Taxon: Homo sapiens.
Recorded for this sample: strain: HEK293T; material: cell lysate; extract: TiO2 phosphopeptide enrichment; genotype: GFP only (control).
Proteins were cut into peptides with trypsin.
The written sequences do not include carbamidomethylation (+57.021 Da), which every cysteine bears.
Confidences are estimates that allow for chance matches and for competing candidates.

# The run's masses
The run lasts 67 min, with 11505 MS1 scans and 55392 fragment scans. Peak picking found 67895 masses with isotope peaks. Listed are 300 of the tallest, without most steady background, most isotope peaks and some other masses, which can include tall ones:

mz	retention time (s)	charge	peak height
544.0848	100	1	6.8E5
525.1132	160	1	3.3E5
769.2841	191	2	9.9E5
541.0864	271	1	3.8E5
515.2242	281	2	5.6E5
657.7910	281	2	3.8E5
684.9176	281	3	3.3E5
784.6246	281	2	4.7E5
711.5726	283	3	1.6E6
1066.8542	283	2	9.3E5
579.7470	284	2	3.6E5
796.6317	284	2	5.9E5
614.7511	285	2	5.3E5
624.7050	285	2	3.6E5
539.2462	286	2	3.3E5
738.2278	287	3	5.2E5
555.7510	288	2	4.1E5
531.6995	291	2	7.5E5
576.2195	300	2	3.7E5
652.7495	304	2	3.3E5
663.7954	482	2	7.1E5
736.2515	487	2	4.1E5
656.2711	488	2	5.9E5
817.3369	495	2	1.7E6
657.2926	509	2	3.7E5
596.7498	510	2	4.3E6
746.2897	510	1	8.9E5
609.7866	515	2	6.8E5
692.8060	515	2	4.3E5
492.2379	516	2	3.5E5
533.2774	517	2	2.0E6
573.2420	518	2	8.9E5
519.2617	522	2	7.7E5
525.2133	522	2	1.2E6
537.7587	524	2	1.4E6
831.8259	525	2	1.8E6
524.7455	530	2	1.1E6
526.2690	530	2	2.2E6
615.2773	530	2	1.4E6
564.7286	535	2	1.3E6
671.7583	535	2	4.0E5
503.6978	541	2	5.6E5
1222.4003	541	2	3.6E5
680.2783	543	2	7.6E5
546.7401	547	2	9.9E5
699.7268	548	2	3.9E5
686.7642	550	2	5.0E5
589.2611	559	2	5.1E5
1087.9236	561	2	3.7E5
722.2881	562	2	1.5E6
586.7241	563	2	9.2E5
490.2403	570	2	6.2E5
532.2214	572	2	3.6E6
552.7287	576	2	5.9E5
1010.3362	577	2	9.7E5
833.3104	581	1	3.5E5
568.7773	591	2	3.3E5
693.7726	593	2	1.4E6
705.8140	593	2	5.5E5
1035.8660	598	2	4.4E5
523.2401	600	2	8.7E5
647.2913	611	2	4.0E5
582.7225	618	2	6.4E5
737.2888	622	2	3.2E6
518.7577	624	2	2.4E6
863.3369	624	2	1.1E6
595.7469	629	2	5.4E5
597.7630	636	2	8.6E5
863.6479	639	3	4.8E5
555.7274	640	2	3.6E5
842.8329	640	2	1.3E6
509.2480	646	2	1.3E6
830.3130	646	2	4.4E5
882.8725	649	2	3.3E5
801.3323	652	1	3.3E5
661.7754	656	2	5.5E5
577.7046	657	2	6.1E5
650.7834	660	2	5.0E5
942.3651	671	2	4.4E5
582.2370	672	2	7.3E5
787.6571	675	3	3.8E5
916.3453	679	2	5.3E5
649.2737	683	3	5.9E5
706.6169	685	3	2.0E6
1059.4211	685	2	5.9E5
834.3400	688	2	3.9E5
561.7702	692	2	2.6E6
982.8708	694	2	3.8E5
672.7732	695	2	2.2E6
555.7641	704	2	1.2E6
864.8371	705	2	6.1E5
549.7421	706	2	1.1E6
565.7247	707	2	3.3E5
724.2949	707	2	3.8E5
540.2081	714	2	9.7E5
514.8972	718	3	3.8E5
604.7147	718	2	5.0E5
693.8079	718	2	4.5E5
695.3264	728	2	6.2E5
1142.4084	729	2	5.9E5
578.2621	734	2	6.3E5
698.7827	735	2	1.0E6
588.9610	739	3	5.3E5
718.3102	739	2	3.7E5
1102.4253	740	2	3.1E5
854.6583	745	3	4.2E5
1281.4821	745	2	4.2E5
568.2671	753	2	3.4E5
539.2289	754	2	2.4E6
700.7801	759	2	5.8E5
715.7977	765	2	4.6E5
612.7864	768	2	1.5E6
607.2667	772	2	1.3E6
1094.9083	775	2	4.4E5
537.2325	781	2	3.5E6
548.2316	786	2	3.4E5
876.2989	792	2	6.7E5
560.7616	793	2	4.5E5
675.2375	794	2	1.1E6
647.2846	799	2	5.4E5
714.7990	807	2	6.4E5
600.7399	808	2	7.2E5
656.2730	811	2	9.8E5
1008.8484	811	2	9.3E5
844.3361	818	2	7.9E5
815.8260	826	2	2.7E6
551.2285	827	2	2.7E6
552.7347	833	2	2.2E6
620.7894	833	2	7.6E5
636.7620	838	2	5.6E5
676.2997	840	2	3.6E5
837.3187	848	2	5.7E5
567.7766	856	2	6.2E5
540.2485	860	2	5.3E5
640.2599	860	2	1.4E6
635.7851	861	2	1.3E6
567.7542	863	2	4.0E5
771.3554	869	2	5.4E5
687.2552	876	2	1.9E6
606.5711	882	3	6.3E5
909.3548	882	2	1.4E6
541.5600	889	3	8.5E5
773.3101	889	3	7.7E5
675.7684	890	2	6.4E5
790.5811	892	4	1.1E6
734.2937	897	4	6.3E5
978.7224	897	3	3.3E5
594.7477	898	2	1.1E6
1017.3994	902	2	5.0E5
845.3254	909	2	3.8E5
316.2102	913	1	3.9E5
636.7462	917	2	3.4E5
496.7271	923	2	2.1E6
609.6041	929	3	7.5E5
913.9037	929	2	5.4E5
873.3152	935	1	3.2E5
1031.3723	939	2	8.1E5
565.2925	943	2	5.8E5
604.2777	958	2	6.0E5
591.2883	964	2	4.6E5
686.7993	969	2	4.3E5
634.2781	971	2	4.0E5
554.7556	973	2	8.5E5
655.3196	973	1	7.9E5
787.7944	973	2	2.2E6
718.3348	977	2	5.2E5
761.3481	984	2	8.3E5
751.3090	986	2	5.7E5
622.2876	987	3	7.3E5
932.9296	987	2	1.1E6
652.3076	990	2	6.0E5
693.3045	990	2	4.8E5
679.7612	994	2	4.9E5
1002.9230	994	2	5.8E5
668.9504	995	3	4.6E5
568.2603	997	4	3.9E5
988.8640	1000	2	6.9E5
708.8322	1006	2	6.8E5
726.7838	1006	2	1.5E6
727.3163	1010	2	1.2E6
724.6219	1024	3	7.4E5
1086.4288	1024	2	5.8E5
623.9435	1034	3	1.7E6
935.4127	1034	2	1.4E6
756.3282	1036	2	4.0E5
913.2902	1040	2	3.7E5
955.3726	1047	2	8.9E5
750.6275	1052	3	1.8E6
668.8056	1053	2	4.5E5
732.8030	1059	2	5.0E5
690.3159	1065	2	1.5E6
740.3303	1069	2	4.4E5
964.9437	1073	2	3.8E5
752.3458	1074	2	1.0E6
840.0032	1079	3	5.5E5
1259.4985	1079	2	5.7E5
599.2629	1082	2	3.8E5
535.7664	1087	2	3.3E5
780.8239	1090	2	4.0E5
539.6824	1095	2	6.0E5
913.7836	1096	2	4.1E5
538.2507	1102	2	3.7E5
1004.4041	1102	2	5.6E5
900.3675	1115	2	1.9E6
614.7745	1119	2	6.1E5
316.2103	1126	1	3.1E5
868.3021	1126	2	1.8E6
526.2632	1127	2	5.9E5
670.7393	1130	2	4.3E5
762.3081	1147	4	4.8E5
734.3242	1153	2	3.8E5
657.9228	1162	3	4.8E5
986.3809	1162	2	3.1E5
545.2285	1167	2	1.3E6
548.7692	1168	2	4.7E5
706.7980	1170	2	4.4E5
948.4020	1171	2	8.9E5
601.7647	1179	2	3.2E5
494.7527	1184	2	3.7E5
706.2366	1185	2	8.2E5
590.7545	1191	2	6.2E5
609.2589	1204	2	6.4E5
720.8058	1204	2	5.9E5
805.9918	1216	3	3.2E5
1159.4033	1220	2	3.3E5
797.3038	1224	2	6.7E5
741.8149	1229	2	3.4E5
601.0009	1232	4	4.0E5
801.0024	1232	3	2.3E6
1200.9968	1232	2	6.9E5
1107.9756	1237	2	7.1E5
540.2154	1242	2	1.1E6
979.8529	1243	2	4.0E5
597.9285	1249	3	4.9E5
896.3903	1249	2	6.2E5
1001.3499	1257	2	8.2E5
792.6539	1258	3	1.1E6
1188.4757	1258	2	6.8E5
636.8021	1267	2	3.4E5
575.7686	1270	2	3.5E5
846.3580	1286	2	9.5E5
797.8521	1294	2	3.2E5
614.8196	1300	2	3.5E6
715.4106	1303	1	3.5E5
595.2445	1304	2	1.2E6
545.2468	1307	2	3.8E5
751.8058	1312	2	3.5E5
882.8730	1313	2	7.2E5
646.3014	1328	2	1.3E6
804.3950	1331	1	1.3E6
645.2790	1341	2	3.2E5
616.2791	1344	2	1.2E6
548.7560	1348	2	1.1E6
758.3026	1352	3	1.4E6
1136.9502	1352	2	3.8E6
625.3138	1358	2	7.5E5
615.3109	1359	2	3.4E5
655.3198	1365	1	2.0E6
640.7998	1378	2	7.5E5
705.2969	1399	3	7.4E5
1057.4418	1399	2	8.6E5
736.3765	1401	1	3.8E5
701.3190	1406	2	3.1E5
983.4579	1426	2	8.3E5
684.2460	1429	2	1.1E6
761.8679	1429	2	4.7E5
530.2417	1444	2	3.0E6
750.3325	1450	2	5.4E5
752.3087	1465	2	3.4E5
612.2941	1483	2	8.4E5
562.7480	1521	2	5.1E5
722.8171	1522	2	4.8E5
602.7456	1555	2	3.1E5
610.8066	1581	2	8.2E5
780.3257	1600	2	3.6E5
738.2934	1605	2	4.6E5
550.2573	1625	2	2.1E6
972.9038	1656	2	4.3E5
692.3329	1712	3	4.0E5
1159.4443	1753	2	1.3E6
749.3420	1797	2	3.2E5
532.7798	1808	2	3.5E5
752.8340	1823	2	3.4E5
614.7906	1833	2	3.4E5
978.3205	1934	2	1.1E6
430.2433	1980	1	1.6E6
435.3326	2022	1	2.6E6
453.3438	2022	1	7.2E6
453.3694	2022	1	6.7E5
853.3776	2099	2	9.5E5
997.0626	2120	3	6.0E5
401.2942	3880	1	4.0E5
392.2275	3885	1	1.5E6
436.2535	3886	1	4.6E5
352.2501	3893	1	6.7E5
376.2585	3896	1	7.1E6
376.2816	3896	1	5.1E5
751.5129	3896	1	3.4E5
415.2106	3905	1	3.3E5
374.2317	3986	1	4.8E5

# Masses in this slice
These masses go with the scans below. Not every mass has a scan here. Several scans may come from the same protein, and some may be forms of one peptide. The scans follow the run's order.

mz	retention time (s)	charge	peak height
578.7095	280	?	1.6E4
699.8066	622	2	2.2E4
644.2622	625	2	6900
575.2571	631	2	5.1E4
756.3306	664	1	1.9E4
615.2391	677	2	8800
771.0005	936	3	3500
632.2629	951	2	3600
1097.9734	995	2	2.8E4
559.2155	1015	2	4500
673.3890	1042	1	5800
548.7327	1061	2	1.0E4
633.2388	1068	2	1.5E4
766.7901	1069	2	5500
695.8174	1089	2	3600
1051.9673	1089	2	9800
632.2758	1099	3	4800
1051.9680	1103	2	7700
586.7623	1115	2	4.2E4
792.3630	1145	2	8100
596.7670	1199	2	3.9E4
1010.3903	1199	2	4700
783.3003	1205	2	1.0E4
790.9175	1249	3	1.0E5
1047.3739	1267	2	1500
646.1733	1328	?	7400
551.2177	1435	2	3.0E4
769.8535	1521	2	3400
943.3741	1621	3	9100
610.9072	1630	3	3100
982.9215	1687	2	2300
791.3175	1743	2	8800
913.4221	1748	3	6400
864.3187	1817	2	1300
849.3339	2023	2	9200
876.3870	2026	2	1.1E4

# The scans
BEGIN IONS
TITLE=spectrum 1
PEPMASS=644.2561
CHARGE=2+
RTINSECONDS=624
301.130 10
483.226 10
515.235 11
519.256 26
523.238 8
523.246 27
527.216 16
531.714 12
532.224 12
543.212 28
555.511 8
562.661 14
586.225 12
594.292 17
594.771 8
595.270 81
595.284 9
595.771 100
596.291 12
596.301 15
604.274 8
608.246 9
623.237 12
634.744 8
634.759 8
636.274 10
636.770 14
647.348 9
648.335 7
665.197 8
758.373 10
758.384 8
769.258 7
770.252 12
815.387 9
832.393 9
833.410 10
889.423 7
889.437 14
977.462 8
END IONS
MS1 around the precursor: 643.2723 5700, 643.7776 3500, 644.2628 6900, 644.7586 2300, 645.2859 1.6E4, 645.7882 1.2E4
Fragment ions:
m/z 595.771: prec-H3PO4++ iso1
m/z 595.270: prec-H3PO4++
m/z 543.212: b7-H3PO4
m/z 519.256: y5
m/z 832.393: y8
m/z 815.387: y8-NH3
m/z 523.238: y11-H3PO4++
m/z 889.423: y9
m/z 769.258: b8
Possible sequences:
#1 SGSS[+79.9663]GGQQPSGMK 45%
#2 SGS[+79.9663]SGGQQPSGMK 40%
#3 S[+79.9663]GSSGGQQPSGMK 5%
These differ only in where the modification sits.
From: MICOS complex subunit MIC25 (CHCHD6, Q9BRQ6)

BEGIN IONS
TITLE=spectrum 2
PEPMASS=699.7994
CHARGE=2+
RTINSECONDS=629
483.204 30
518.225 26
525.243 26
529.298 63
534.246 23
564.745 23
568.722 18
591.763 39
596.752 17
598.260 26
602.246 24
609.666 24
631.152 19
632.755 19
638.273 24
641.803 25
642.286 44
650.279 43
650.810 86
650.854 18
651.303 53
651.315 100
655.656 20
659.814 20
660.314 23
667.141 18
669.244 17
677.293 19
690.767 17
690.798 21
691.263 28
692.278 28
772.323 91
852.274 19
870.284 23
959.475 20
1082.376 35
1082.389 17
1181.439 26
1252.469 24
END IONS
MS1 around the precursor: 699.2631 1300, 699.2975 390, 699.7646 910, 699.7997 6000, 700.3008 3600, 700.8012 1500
Fragment ions:
m/z 651.315: prec-H3PO4++ iso1
m/z 772.323: b7-H3PO4
m/z 650.810: prec-H3PO4++
m/z 529.298: y5
m/z 642.286: y11++
m/z 591.763: y10++
m/z 1082.376: b9
m/z 598.260: b5-H2O
m/z 525.243: y9-H2O++
m/z 1181.439: b10
m/z 1252.469: b11
m/z 534.246: y9++
m/z 870.284: b7
m/z 690.798: prec-H2O++
m/z 852.274: b7-H2O
Possible sequences:
#1 DTDQRSS[+79.9663]PDVAK 75%
#2 DTDQRS[+79.9663]SPDVAK 20%
These differ only in where the modification sits.
From: Doublesex- and mab-3-related transcription factor 3 (DMRT3, Q9NQL9)

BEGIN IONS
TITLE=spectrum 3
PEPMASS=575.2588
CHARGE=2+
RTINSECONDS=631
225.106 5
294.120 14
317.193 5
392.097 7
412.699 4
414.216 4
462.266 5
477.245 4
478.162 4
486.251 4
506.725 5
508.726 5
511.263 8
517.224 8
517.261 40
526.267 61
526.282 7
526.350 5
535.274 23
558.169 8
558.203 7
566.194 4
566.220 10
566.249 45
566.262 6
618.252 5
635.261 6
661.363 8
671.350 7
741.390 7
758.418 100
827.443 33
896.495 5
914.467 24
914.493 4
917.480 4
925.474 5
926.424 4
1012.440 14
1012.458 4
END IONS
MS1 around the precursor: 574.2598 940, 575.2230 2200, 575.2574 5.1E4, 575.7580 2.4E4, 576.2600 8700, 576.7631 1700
Fragment ions:
m/z 758.418: y8
m/z 526.267: prec-H3PO4++
m/z 566.249: prec-H2O++
m/z 827.443: y9-H3PO4
m/z 914.467: y10-H3PO4
m/z 294.120: b3-H3PO4
m/z 1012.440: y10
m/z 558.169: b5-H2O
m/z 661.363: y7
m/z 741.390: y8-NH3
m/z 392.097: b3
m/z 317.193: y3
m/z 506.725: y10++
Possible sequences:
#1 HSS[+79.9663]PSGTVAAR 98%
From: Adenomatous polyposis coli protein (APC, P25054)

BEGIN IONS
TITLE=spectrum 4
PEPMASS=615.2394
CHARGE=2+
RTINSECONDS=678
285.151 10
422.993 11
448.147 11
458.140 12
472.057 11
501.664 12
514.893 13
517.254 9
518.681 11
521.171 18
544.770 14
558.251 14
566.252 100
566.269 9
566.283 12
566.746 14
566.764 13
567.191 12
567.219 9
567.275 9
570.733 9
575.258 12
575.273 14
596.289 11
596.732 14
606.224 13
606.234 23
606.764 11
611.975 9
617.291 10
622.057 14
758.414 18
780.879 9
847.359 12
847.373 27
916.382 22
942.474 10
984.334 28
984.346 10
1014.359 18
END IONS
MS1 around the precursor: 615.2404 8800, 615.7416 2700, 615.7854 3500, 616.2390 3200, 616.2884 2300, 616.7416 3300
Fragment ions:
m/z 566.252: prec-H3PO4++
m/z 984.334: b9
m/z 606.234: prec-H2O++
m/z 758.414: y8
m/z 448.147: b8-H2O++
m/z 472.057: b3
Possible sequences:
#1 HS[+79.9663]S[+79.9663]PSGTVAAR 60%
From: Adenomatous polyposis coli protein (APC, P25054), if the peptide is right

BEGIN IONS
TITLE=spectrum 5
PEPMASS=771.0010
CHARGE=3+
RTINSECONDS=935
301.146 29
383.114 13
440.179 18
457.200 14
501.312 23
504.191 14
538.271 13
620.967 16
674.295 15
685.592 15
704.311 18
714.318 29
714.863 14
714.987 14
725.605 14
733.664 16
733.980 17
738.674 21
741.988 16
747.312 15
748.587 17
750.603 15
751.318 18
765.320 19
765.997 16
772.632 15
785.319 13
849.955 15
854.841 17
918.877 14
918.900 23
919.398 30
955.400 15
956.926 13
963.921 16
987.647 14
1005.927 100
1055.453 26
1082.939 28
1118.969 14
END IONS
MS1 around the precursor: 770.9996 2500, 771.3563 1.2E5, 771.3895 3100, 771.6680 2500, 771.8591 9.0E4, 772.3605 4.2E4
Fragment ions: nothing assigned
Possible sequences: not identified

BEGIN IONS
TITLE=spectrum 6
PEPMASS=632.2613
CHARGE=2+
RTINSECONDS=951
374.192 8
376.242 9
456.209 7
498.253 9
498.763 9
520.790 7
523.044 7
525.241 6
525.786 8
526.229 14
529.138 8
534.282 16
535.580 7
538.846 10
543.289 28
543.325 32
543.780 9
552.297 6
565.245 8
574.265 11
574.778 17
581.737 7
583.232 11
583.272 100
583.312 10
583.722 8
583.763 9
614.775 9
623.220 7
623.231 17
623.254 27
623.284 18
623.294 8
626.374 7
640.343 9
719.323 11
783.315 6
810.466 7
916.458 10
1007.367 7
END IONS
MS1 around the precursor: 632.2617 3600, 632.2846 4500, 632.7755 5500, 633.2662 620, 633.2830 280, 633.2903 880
Fragment ions:
m/z 583.272: prec-H3PO4++
m/z 543.325: y5
m/z 623.254: prec-H2O++
m/z 581.737: y9++
m/z 623.220: b5-H3PO4
Possible sequences:
#1 TRS[+79.9663]ES[+79.9663]PASLR 40%
#2 T[+79.9663]RSES[+79.9663]PASLR 15%
These differ only in where the modification sits.
From: Isoform 8 of DNA (cytosine-5)-methyltransferase 3B (DNMT3B, Q9UBC3-8), if the peptide is right

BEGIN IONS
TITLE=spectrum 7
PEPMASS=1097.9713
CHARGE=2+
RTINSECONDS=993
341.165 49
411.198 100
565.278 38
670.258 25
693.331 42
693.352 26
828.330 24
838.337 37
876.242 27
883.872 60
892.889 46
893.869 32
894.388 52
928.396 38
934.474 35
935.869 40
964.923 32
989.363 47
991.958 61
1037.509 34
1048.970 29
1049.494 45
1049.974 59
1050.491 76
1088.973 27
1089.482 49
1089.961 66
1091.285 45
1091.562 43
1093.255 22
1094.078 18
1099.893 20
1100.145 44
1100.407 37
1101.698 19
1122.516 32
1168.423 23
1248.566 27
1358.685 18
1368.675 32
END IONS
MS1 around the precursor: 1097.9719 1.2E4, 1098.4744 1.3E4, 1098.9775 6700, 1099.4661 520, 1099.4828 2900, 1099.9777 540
Fragment ions:
m/z 411.198: b6
m/z 991.958: y24-H3PO4++
m/z 883.872: y20-H2O++
m/z 1089.482: prec-H2O++ iso1
m/z 892.889: y20++
m/z 693.331: b10
m/z 928.396: y21++
m/z 565.278: b8
m/z 1122.516: b15
m/z 1048.970: prec-H3PO4++
m/z 1088.973: prec-H2O++
m/z 670.258: y6
m/z 828.330: y8
Possible sequences:
#1 GGPGAAPGGASPASSSSAASS[+79.9663]PSSGR 45%
#2 GGPGAAPGGASPASSSSAASSPS[+79.9663]SGR 20%
#3 GGPGAAPGGASPASSSSAASSPSS[+79.9663]GR 20%
These differ only in where the modification sits.
From: Krueppel-like factor 16 (KLF16, Q9BXK1)

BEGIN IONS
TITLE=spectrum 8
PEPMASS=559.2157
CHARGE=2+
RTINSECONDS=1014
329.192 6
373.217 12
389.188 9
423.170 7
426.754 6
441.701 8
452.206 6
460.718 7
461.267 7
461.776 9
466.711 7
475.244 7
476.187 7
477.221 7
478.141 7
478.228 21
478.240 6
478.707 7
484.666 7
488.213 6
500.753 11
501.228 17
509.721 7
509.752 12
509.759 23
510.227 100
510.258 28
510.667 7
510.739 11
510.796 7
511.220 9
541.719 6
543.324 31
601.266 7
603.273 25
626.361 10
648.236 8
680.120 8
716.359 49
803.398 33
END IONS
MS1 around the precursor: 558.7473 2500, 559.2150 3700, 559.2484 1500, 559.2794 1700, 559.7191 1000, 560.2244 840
Fragment ions:
m/z 510.227: prec-H3PO4++
m/z 716.359: y6
m/z 803.398: y7
m/z 603.273: y5
m/z 373.217: y3
m/z 466.711: y8-H2O++
Possible sequences:
#1 S[+79.9663]M[+15.9949]SIDDTPR 98%
From: Dedicator of cytokinesis protein 7 (DOCK7, Q96N67)

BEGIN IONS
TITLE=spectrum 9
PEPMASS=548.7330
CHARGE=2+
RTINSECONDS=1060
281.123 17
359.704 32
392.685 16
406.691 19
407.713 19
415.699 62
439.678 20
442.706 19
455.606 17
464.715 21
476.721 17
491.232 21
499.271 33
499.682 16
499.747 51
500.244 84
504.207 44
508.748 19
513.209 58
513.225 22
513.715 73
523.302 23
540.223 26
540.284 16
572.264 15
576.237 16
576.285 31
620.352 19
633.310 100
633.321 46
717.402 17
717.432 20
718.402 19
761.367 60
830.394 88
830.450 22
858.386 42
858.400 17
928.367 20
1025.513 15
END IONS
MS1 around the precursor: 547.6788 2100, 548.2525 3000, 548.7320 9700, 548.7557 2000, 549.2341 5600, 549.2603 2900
Fragment ions:
m/z 633.310: y6
m/z 830.394: y8-H3PO4
m/z 513.715: y9++ iso1
m/z 415.699: y8-H3PO4++
m/z 761.367: y7
m/z 513.209: y9++
m/z 499.747: prec-H3PO4++
m/z 504.207: y9-H2O++
m/z 576.285: y5
m/z 540.223: prec-NH3++
m/z 928.367: y8
Possible sequences:
#1 APS[+79.9663]QGGTWGR 99%
From: Killer cell lectin-like receptor subfamily G member 2 (KLRG2, A4D1S0)

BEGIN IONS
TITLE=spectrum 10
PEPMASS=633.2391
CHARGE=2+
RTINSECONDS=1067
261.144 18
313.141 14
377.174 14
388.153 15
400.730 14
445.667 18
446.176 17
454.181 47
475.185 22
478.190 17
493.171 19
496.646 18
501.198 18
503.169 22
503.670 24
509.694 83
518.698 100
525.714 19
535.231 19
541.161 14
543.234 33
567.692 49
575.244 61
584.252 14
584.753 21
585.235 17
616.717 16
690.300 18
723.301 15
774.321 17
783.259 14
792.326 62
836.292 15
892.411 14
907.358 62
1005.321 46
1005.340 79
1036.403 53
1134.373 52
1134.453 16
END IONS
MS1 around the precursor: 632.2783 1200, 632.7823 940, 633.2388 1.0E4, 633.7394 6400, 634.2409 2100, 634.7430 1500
Fragment ions:
m/z 518.698: b9-H3PO4++
m/z 1005.340: b8
m/z 907.358: b8-H3PO4
m/z 792.326: b7-H3PO4
m/z 1036.403: b9-H3PO4
m/z 1134.373: b9
m/z 567.692: b9++
m/z 454.181: b8-H3PO4++
m/z 503.670: b8++ iso1
m/z 503.169: b8++
m/z 261.144: y2
m/z 584.252: prec-H3PO4++
Possible sequences:
#1 VHNQDS[+79.9663]EDEL 90%
From: BBSome complex assembly protein BBS10 (BBS10, Q8TAM1)

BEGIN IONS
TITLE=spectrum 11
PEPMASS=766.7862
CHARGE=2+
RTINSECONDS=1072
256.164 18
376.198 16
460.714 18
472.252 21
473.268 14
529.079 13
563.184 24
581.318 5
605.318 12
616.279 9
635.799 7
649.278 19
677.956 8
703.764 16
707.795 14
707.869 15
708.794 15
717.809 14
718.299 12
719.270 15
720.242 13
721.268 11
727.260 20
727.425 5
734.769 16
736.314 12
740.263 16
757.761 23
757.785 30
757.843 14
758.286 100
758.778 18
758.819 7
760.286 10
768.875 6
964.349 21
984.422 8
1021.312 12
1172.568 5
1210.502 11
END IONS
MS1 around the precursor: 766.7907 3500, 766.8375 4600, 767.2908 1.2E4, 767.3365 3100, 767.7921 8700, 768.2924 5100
Fragment ions: nothing assigned
Possible sequences: no reliable match

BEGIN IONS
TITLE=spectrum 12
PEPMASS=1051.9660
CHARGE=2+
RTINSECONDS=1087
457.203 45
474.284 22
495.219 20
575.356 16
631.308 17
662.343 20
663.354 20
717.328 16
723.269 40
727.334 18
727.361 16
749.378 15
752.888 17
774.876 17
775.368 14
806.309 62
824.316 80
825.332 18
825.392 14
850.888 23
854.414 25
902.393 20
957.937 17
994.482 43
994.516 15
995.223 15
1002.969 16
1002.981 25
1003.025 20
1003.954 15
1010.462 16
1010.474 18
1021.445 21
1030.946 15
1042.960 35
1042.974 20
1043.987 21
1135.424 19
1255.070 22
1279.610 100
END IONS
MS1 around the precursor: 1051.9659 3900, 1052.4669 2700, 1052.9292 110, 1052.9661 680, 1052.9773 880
Fragment ions:
m/z 1279.610: y13
m/z 824.316: b8
m/z 806.309: b8-H2O
m/z 457.203: b5-H3PO4
m/z 723.269: b7
m/z 1042.960: prec-H2O++
m/z 1002.981: prec-H3PO4++
m/z 662.343: y6
m/z 1010.474: y10
m/z 774.876: y16++
m/z 631.308: y13-H2O++
m/z 749.378: y7
Possible sequences:
#1 SNVSS[+79.9663]PATPTASSSSSTTPTR 55%
#2 SNVS[+79.9663]SPATPTASSSSSTTPTR 20%
#3 S[+79.9663]NVSSPATPTASSSSSTTPTR 15%
These differ only in where the modification sits.
From: TP53-binding protein 1 (TP53BP1, Q12888)

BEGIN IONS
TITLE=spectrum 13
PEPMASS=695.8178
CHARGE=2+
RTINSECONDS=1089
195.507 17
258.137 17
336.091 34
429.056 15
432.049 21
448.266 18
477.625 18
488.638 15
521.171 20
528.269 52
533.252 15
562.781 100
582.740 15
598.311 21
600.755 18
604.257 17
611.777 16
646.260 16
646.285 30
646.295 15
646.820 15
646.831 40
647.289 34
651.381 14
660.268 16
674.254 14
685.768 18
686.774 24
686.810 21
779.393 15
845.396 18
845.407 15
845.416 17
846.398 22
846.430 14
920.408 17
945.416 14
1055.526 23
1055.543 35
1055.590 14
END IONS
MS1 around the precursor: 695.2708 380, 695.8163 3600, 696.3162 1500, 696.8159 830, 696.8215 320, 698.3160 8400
Fragment ions:
m/z 562.781: y11-H3PO4++
m/z 528.269: y10++
m/z 646.831: prec-H3PO4++
m/z 1055.543: y10
m/z 647.289: y12++
m/z 336.091: b3
m/z 686.810: prec-H2O++
m/z 598.311: y12-H3PO4++
m/z 845.396: y8
m/z 611.777: y11++
m/z 660.268: b7
m/z 533.252: y4
Possible sequences:
#1 PAS[+79.9663]PIGGPTQEEK 99%
From: E1A-binding protein p400 (EP400, Q96L91)

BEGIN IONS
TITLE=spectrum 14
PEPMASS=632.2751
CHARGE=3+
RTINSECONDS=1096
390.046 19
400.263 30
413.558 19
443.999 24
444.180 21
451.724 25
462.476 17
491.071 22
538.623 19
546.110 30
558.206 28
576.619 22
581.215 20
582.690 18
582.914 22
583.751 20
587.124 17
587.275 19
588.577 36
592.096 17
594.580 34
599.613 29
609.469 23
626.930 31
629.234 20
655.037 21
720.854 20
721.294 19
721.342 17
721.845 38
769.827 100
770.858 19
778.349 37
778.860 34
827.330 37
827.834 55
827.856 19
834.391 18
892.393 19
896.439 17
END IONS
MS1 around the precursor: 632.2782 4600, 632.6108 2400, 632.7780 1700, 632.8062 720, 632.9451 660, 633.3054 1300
Fragment ions:
m/z 769.827: y13++
m/z 827.834: y14++ iso1
m/z 778.349: y14-H3PO4++
m/z 827.330: y14++
m/z 594.580: y15+++
m/z 400.263: y3
m/z 599.613: prec-H3PO4+++
m/z 721.294: y12++
Possible sequences:
#1 IQDPTEDAEAEDT[+79.9663]PRK 85%
From: Histone-lysine N-methyltransferase NSD2 (NSD2, O96028)

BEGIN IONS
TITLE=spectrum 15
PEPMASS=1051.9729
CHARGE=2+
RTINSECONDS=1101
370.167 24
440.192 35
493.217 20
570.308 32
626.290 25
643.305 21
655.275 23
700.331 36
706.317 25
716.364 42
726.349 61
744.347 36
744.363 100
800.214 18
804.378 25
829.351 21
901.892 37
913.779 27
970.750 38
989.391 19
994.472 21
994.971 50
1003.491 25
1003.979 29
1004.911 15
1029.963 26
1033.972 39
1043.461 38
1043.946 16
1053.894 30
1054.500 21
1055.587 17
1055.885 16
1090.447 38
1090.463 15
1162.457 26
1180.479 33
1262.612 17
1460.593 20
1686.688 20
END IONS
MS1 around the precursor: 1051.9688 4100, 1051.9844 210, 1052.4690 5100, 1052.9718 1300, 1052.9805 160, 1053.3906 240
Fragment ions:
m/z 726.349: b8-H2O
m/z 1043.461: prec-NH3++
m/z 1090.447: y10
m/z 901.892: y18++
m/z 744.347: b8
m/z 626.290: b7-NH3
m/z 370.167: b4-H2O
m/z 655.275: y5
m/z 829.351: y7
m/z 643.305: b7
Possible sequences:
#1 SNVSSPATPTASSSSSTT[+79.9663]PTR 40%
#2 SNVSSPATPTASSSSSTTPT[+79.9663]R 20%
#3 SNVSSPATPTASSSSST[+79.9663]TPTR 15%
#4 SNVSSPATPTASSSSS[+79.9663]TTPTR 5%
These differ only in where the modification sits.
From: TP53-binding protein 1 (TP53BP1, Q12888)

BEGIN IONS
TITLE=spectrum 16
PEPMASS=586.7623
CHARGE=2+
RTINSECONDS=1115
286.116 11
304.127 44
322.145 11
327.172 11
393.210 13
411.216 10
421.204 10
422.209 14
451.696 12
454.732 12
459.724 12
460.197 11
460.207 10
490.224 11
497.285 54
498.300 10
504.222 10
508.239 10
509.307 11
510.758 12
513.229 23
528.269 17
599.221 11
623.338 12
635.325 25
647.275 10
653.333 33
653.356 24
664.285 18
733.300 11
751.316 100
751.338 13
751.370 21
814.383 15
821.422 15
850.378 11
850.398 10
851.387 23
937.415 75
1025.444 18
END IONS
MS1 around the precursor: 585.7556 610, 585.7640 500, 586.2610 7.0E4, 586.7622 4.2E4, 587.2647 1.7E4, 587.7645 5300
Fragment ions: nothing assigned
Possible sequences: not identified

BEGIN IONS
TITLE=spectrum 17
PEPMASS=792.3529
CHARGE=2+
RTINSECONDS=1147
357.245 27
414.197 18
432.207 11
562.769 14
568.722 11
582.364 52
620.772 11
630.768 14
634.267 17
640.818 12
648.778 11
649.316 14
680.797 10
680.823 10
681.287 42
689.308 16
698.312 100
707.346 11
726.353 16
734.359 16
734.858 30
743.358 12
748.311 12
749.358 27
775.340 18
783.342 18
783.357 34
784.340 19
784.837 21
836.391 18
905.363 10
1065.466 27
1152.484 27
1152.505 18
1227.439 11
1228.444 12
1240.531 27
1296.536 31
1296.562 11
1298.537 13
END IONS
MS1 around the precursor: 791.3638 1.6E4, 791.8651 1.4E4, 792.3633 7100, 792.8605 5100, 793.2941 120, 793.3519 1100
Fragment ions:
m/z 698.312: y13++
m/z 582.364: y5
m/z 1296.536: y12
m/z 357.245: y3
m/z 749.358: y6
m/z 1065.466: y9
m/z 1152.484: y10
m/z 783.342: prec-H2O++
m/z 836.391: y7
m/z 414.197: b5-H2O
m/z 634.267: b7
m/z 689.308: y13-H2O++
m/z 649.316: y13-H3PO4++
m/z 748.311: b8
m/z 1228.444: b12 iso1
m/z 743.358: prec-H3PO4++
m/z 1227.439: b12
m/z 432.207: b5
m/z 648.778: y12++
Possible sequences:
#1 STVGSSDNSS[+79.9663]PQPLK 95%
From: Doublecortin domain-containing protein 2 (DCDC2, Q9UHG0)

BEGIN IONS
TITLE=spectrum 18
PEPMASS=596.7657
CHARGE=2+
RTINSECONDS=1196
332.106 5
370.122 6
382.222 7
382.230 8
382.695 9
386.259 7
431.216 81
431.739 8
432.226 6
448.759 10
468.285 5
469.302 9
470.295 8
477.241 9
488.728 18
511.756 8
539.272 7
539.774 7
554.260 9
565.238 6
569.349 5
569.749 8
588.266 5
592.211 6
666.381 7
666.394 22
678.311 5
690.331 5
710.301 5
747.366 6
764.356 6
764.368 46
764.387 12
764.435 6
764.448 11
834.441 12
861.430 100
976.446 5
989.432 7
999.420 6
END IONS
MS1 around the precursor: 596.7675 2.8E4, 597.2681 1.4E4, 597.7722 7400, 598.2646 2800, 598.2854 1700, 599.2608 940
Fragment ions:
m/z 861.430: y7
m/z 431.216: y7++
m/z 764.368: y6
m/z 666.394: y6-H3PO4
m/z 488.728: y8++
m/z 382.695: y6++
m/z 382.230: y7-H3PO4++
m/z 710.301: b7-H3PO4
m/z 468.285: y4-H3PO4
m/z 569.349: y5-H3PO4
m/z 976.446: y8
m/z 332.106: b3
Possible sequences:
#1 SEDPPTT[+79.9663]PIR 95%
From: TP53-binding protein 1 (TP53BP1, Q12888)

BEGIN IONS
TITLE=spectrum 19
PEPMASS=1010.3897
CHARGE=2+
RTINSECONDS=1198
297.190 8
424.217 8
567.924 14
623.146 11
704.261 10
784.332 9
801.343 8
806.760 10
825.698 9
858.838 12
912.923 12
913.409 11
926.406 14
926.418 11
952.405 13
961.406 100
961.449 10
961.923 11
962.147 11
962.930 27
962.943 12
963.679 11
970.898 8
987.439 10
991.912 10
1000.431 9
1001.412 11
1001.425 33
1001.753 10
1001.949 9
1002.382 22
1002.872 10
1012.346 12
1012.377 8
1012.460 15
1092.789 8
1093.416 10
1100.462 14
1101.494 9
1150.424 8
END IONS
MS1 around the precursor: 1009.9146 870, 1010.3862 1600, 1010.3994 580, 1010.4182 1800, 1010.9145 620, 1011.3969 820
Fragment ions: nothing assigned
Possible sequences: no confident match

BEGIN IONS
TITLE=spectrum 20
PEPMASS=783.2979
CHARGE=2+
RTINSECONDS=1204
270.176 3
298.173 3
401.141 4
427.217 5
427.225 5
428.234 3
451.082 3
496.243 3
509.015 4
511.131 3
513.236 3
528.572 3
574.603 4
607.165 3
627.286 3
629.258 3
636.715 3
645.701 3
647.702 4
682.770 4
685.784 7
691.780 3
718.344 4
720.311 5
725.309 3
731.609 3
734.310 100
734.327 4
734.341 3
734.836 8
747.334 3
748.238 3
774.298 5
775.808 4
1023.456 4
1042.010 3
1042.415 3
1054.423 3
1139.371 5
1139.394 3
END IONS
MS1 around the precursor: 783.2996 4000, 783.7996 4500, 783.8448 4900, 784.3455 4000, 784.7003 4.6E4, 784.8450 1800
Fragment ions:
m/z 734.310: prec-H3PO4++
m/z 685.784: y12-H3PO4++
m/z 774.298: prec-H2O++
m/z 427.217: b4
m/z 1139.371: y9
m/z 496.243: b5-H3PO4
m/z 298.173: b3
m/z 270.176: a3
Possible sequences:
#1 PSIES[+79.9663]YSEDDESK 15%
#2 PSIESYS[+79.9663]EDDESK 10%
#3 PSIESYSEDDES[+79.9663]K 10%
These differ only in where the modification sits.
From: Adenomatous polyposis coli protein (APC, P25054), if the peptide is right

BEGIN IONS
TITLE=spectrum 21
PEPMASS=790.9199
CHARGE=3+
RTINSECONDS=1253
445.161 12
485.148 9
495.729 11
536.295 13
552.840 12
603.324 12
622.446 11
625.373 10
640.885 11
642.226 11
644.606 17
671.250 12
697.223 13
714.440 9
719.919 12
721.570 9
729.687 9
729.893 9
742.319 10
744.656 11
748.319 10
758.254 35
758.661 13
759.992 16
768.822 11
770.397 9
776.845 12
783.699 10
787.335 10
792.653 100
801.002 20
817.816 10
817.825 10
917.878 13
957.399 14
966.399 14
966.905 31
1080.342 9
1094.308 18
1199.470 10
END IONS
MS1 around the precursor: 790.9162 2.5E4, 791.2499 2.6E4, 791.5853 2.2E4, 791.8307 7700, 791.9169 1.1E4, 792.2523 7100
Fragment ions: nothing assigned
Possible sequences: unidentified

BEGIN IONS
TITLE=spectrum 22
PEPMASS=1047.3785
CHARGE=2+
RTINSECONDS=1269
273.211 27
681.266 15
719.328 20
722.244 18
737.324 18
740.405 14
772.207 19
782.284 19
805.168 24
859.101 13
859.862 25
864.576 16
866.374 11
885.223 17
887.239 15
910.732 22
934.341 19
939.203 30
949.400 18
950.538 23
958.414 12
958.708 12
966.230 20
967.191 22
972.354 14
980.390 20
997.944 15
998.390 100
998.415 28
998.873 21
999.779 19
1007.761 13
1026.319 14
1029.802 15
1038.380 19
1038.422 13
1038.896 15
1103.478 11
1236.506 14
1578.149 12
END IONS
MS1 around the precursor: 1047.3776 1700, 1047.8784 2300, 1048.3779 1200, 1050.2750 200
Fragment ions:
m/z 998.390: prec-H3PO4++
m/z 719.328: y6-H2O
m/z 934.341: y16-H3PO4++
m/z 1038.380: prec-H2O++
m/z 737.324: y6
m/z 866.374: y7
Possible sequences:
#1 KSS[+79.9663]ADTEFS[+79.9663]DECTTAER 15%
#2 KSSADT[+79.9663]EFS[+79.9663]DECTTAER 10%
#3 KS[+79.9663]SADTEFS[+79.9663]DECTTAER 10%
#4 KS[+79.9663]S[+79.9663]ADTEFSDECTTAER 10%
These differ only in where the modification sits.
From: 3'-5' RNA helicase YTHDC2 (YTHDC2, Q9H6S0), if the peptide is right

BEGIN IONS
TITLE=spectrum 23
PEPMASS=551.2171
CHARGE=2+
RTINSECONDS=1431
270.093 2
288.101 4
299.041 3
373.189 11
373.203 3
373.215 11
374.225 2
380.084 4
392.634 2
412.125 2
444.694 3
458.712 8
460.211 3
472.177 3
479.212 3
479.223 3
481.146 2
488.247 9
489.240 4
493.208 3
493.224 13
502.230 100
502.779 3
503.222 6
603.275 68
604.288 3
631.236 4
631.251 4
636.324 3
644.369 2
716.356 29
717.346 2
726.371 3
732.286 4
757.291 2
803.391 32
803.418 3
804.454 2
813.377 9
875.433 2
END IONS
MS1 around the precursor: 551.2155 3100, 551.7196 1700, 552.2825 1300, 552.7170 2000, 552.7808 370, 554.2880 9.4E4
Relative to scan 8, this peptide measures about 16.00 Da lighter. Shared peaks include scan 8's y3, y5, y6 and y7.
Fragment ions:
m/z 502.230: prec-H3PO4++
m/z 603.275: y5
m/z 803.391: y7
m/z 716.356: y6
m/z 373.215: y3
m/z 488.247: y4
m/z 458.712: y8-H2O++
m/z 732.286: b7-H3PO4
m/z 288.101: b3-H3PO4
m/z 631.236: b6-H3PO4
m/z 299.041: b2
m/z 481.146: b4-H2O
Possible sequences:
#1 S[+79.9663]MSIDDTPR 98%
From: Dedicator of cytokinesis protein 7 (DOCK7, Q96N67)

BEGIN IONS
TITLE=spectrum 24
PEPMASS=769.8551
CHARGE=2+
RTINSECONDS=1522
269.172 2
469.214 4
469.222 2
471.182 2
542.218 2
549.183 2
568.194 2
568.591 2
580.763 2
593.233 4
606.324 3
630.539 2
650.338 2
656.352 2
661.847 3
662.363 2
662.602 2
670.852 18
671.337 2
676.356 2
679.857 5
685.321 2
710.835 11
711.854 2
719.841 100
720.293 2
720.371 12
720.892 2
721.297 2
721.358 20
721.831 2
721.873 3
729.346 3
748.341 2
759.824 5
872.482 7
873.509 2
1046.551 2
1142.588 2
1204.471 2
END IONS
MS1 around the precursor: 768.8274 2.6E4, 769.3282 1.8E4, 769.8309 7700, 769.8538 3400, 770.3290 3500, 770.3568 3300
Fragment ions:
m/z 593.233: b5
m/z 1142.588: y9
m/z 671.337: y5-H2O
Possible sequences:
#1 TNT[+79.9663]PVKEDWNVR 35%
#2 T[+79.9663]NTPVKEDWNVR 25%
These differ only in where the modification sits.
From: General transcription factor II-I (GTF2I, P78347), if the peptide is right

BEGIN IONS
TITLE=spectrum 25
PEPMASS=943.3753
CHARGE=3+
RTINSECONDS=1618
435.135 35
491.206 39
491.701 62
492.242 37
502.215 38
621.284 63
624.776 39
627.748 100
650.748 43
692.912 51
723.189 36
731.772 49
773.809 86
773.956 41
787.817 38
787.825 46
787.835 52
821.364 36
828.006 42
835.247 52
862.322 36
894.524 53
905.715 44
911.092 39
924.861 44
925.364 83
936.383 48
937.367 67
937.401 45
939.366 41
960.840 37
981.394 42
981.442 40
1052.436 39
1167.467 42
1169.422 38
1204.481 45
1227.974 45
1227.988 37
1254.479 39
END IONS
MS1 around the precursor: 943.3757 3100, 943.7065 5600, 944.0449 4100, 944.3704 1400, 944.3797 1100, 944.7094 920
Fragment ions:
m/z 627.748: y11++
m/z 937.367: prec-H2O+++
m/z 621.284: y5
m/z 936.383: b8-H3PO4
m/z 981.394: y8
m/z 1167.467: y10
m/z 624.776: b11-H3PO4++
m/z 491.206: y8++
m/z 1052.436: y9
m/z 1254.479: y11
m/z 787.817: b13++
m/z 492.242: y4
m/z 821.364: y7
Possible sequences:
#1 CTLPEHES[+79.9663]PSQDISDACEAESTER 60%
#2 CT[+79.9663]LPEHESPSQDISDACEAESTER 25%
These differ only in where the modification sits.
From: Leucine-rich repeat flightless-interacting protein 1 (LRRFIP1, Q32MZ4)

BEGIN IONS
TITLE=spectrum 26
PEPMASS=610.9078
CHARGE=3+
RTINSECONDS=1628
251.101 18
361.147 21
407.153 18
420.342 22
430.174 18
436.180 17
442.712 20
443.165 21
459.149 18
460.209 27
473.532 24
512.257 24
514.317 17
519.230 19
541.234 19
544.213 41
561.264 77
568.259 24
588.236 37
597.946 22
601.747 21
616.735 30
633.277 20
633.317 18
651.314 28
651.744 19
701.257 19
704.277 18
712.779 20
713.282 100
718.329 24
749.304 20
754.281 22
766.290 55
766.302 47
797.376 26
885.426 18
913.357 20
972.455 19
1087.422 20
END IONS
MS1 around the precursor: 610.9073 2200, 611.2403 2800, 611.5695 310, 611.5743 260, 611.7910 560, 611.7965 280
Fragment ions:
m/z 766.290: y6
m/z 544.213: y9++
m/z 616.735: y10-H2O++
m/z 512.257: y4
m/z 913.357: y7
m/z 1087.422: y9
m/z 712.779: y12++
m/z 407.153: b3
Possible sequences:
#1 ENYSSYSSFSS[+79.9663]PHMK 50%
#2 ENYSSYSSFS[+79.9663]SPHMK 5%
These differ only in where the modification sits.
From: DBIRD complex subunit ZNF326 (ZNF326, Q5BKZ1), if the peptide is right

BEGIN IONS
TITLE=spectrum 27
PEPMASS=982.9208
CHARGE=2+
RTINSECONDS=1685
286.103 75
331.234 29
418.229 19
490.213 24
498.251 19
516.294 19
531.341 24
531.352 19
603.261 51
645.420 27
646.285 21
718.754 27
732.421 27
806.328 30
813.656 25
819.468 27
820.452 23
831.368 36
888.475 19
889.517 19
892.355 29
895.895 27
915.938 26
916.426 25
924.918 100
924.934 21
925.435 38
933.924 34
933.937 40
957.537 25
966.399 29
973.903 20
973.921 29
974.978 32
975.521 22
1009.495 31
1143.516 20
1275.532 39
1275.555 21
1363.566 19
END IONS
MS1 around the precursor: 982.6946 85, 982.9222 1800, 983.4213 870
Fragment ions:
m/z 286.103: b3-H2O
m/z 603.261: b6
m/z 933.937: prec-H3PO4++
m/z 831.368: y16++
m/z 973.921: prec-H2O++
m/z 892.355: b9
m/z 331.234: y3
m/z 819.468: y8
m/z 895.895: y17++
m/z 732.421: y7
m/z 975.521: y10-H3PO4
m/z 1275.555: y12
m/z 888.475: y9-H3PO4
m/z 531.352: y5
Possible sequences:
#1 SSELDASDSSS[+79.9663]SSNLSLAK 60%
#2 SSELDASDSS[+79.9663]SSSNLSLAK 20%
#3 SSELDASDSSSS[+79.9663]SNLSLAK 10%
These differ only in where the modification sits.
From: MAP/microtubule affinity-regulating kinase 3 (MARK3, P27448)

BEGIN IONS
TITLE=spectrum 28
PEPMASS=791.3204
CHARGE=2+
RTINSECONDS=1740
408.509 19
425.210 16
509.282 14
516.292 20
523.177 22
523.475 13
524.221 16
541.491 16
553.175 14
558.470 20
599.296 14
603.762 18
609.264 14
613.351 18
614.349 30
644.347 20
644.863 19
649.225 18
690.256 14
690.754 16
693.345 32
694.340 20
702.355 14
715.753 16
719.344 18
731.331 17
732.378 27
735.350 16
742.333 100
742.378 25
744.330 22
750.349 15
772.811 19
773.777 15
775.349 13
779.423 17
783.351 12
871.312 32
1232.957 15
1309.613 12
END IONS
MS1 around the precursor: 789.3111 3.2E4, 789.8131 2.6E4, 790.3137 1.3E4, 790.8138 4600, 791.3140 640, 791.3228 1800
Fragment ions:
m/z 742.333: prec-H3PO4++
m/z 871.312: b7-H3PO4
m/z 516.292: y4
m/z 613.351: y5
m/z 779.423: y7-H3PO4
m/z 524.221: b4
Possible sequences:
#1 SLS[+79.9663]RT[+79.9663]PS[+79.9663]PPPFR 35%
#2 S[+79.9663]LSRT[+79.9663]PS[+79.9663]PPPFR 30%
#3 S[+79.9663]LS[+79.9663]RTPS[+79.9663]PPPFR 15%
These differ only in where the modification sits.
From: Arginine/serine-rich coiled-coil protein 2 (RSRC2, Q7L4I2), if the peptide is right

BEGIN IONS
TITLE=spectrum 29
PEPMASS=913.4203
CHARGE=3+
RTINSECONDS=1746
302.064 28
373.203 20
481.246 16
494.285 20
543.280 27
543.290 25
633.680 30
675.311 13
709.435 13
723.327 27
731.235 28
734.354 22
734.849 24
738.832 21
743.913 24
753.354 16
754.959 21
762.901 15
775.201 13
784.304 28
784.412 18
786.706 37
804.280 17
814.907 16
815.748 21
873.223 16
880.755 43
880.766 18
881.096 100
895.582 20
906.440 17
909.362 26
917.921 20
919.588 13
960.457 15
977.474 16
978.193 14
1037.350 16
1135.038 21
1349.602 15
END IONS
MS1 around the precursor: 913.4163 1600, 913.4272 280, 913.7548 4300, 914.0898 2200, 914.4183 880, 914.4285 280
Fragment ions:
m/z 881.096: prec-H3PO4+++ iso1
m/z 880.755: prec-H3PO4+++
m/z 543.290: b9++
m/z 373.203: y3
m/z 906.440: y8
m/z 977.474: y9
m/z 1349.602: b11
m/z 960.457: y9-NH3
m/z 675.311: b11++
Possible sequences:
#1 RLEQTSVRDPS[+79.9663]PEADAPVLGS[+79.9663]PEK 55%
From: Protein CASC3 (CASC3, O15234), if the peptide is right

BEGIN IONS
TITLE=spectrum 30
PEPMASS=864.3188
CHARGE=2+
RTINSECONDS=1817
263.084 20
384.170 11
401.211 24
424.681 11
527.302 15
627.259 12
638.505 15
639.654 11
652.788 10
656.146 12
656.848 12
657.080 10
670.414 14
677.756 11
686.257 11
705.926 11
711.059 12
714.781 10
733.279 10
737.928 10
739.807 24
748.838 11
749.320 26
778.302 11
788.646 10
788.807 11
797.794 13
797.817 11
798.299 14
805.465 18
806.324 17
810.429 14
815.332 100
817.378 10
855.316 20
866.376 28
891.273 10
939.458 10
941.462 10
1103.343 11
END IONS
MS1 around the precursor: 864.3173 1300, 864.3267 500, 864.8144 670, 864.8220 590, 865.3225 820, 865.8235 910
Fragment ions:
m/z 815.332: prec-H3PO4++
m/z 263.084: y2
m/z 855.316: prec-H2O++
m/z 527.302: b4
m/z 798.299: b13++ iso1
m/z 810.429: b7
m/z 797.794: b13++
m/z 788.807: b13-H2O++
m/z 1103.343: y10-H3PO4
m/z 891.273: y8-H3PO4
m/z 733.279: b12++
m/z 939.458: b8
Possible sequences:
#1 IYHLPDAES[+79.9663]DEDED 70%
From: Septin-2 (SEPTIN2, Q15019), if the peptide is right

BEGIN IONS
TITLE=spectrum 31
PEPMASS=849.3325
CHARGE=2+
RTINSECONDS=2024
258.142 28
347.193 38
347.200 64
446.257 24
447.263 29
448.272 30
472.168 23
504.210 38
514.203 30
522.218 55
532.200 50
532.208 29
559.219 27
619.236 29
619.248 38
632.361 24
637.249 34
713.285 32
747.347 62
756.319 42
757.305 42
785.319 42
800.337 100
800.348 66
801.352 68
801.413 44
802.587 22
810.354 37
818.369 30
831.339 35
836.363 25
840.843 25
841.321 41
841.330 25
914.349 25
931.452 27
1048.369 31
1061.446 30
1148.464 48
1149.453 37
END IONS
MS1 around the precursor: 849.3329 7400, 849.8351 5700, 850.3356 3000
Fragment ions:
m/z 800.348: prec-H3PO4++
m/z 747.347: y7
m/z 522.218: y9-H2O++
m/z 532.200: b5-H2O
m/z 1148.464: y10
m/z 347.193: y3
m/z 637.249: b6
m/z 619.236: b6-H2O
m/z 258.142: y2-H2O
m/z 914.349: y8
m/z 446.257: y4
Possible sequences:
#1 EGSEFSFS[+79.9663]DGEVAEK 90%
From: Serine/threonine-protein kinase RIO2 (RIOK2, Q9BVS4)

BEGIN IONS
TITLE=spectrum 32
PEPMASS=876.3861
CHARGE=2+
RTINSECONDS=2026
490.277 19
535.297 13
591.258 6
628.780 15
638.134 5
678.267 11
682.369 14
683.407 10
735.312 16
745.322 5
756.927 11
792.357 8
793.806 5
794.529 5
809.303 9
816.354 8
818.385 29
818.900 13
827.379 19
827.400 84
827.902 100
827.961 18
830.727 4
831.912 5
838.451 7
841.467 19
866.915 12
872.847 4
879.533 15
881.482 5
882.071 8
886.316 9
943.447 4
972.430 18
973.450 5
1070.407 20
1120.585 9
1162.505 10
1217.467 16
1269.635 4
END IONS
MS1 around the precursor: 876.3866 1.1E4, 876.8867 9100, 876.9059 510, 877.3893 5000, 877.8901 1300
Fragment ions:
m/z 827.902: prec-H3PO4++ iso1
m/z 827.400: prec-H3PO4++
m/z 1070.407: y9
m/z 972.430: y9-H3PO4
m/z 1217.467: y10
m/z 628.780: y11-H3PO4++
m/z 682.369: b6
m/z 535.297: b5
m/z 886.316: y7
m/z 591.258: y5
Possible sequences:
#1 GNLLHFPSS[+79.9663]QGEEEK 75%
#2 GNLLHFPS[+79.9663]SQGEEEK 15%
These differ only in where the modification sits.
From: TP53-binding protein 1 (TP53BP1, Q12888)

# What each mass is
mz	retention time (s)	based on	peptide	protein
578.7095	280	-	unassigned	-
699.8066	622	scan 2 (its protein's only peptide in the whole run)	DTDQRSS[+79.9663]PDVAK (site uncertain)	DMRT3 (rests on one peptide)
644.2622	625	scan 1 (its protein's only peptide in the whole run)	SGSS[+79.9663]GGQQPSGMK (site uncertain)	CHCHD6 (rests on one peptide)
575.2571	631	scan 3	HSS[+79.9663]PSGTVAAR	APC
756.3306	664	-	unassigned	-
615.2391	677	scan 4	HS[+79.9663]S[+79.9663]PSGTVAAR (uncertain)	APC, if the peptide is right
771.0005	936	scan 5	unassigned	-
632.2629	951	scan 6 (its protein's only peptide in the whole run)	TRS[+79.9663]ES[+79.9663]PASLR (only a guess)	DNMT3B, if the peptide is right (rests on one peptide)
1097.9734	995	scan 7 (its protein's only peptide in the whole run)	GGPGAAPGGASPASSSSAASS[+79.9663]PSSGR (site uncertain)	KLF16 (rests on one peptide)
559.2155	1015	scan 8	S[+79.9663]M[+15.9949]SIDDTPR	DOCK7
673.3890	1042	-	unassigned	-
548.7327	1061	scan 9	APS[+79.9663]QGGTWGR	KLRG2
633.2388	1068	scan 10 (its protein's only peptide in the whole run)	VHNQDS[+79.9663]EDEL	BBS10 (rests on one peptide)
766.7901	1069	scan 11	unassigned	-
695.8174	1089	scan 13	PAS[+79.9663]PIGGPTQEEK	EP400
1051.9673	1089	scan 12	SNVSS[+79.9663]PATPTASSSSSTTPTR (site uncertain)	TP53BP1
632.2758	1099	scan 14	IQDPTEDAEAEDT[+79.9663]PRK	NSD2
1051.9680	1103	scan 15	SNVSSPATPTASSSSSTT[+79.9663]PTR (site uncertain)	TP53BP1
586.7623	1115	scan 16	unassigned	-
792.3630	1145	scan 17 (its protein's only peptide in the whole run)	STVGSSDNSS[+79.9663]PQPLK	DCDC2 (rests on one peptide)
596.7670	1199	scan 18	SEDPPTT[+79.9663]PIR	TP53BP1
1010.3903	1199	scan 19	unassigned	-
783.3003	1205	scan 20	PSIES[+79.9663]YSEDDESK (only a guess)	APC, if the peptide is right
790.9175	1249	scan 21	unassigned	-
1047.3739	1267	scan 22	KSS[+79.9663]ADTEFS[+79.9663]DECTTAER (only a guess)	YTHDC2, if the peptide is right
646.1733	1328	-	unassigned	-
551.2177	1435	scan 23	S[+79.9663]MSIDDTPR	DOCK7
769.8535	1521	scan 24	TNT[+79.9663]PVKEDWNVR (only a guess)	GTF2I, if the peptide is right
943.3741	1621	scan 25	CTLPEHES[+79.9663]PSQDISDACEAESTER (site uncertain)	LRRFIP1
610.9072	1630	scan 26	ENYSSYSSFSS[+79.9663]PHMK (uncertain)	ZNF326, if the peptide is right
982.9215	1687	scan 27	SSELDASDSSS[+79.9663]SSNLSLAK (site uncertain)	MARK3
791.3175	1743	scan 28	SLS[+79.9663]RT[+79.9663]PS[+79.9663]PPPFR (only a guess)	RSRC2, if the peptide is right
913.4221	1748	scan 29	RLEQTSVRDPS[+79.9663]PEADAPVLGS[+79.9663]PEK (uncertain)	CASC3, if the peptide is right
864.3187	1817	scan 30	IYHLPDAES[+79.9663]DEDED (uncertain)	SEPTIN2, if the peptide is right
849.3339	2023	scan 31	EGSEFSFS[+79.9663]DGEVAEK	RIOK2
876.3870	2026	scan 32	GNLLHFPSS[+79.9663]QGEEEK (site uncertain)	TP53BP1

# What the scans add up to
- Scans 12, 15, 18 and 32: 3 peptides of TP53-binding protein 1 (TP53BP1, Q12888). These scans cover residues 1050-1074 and 1631-1651 of its 1972 residues.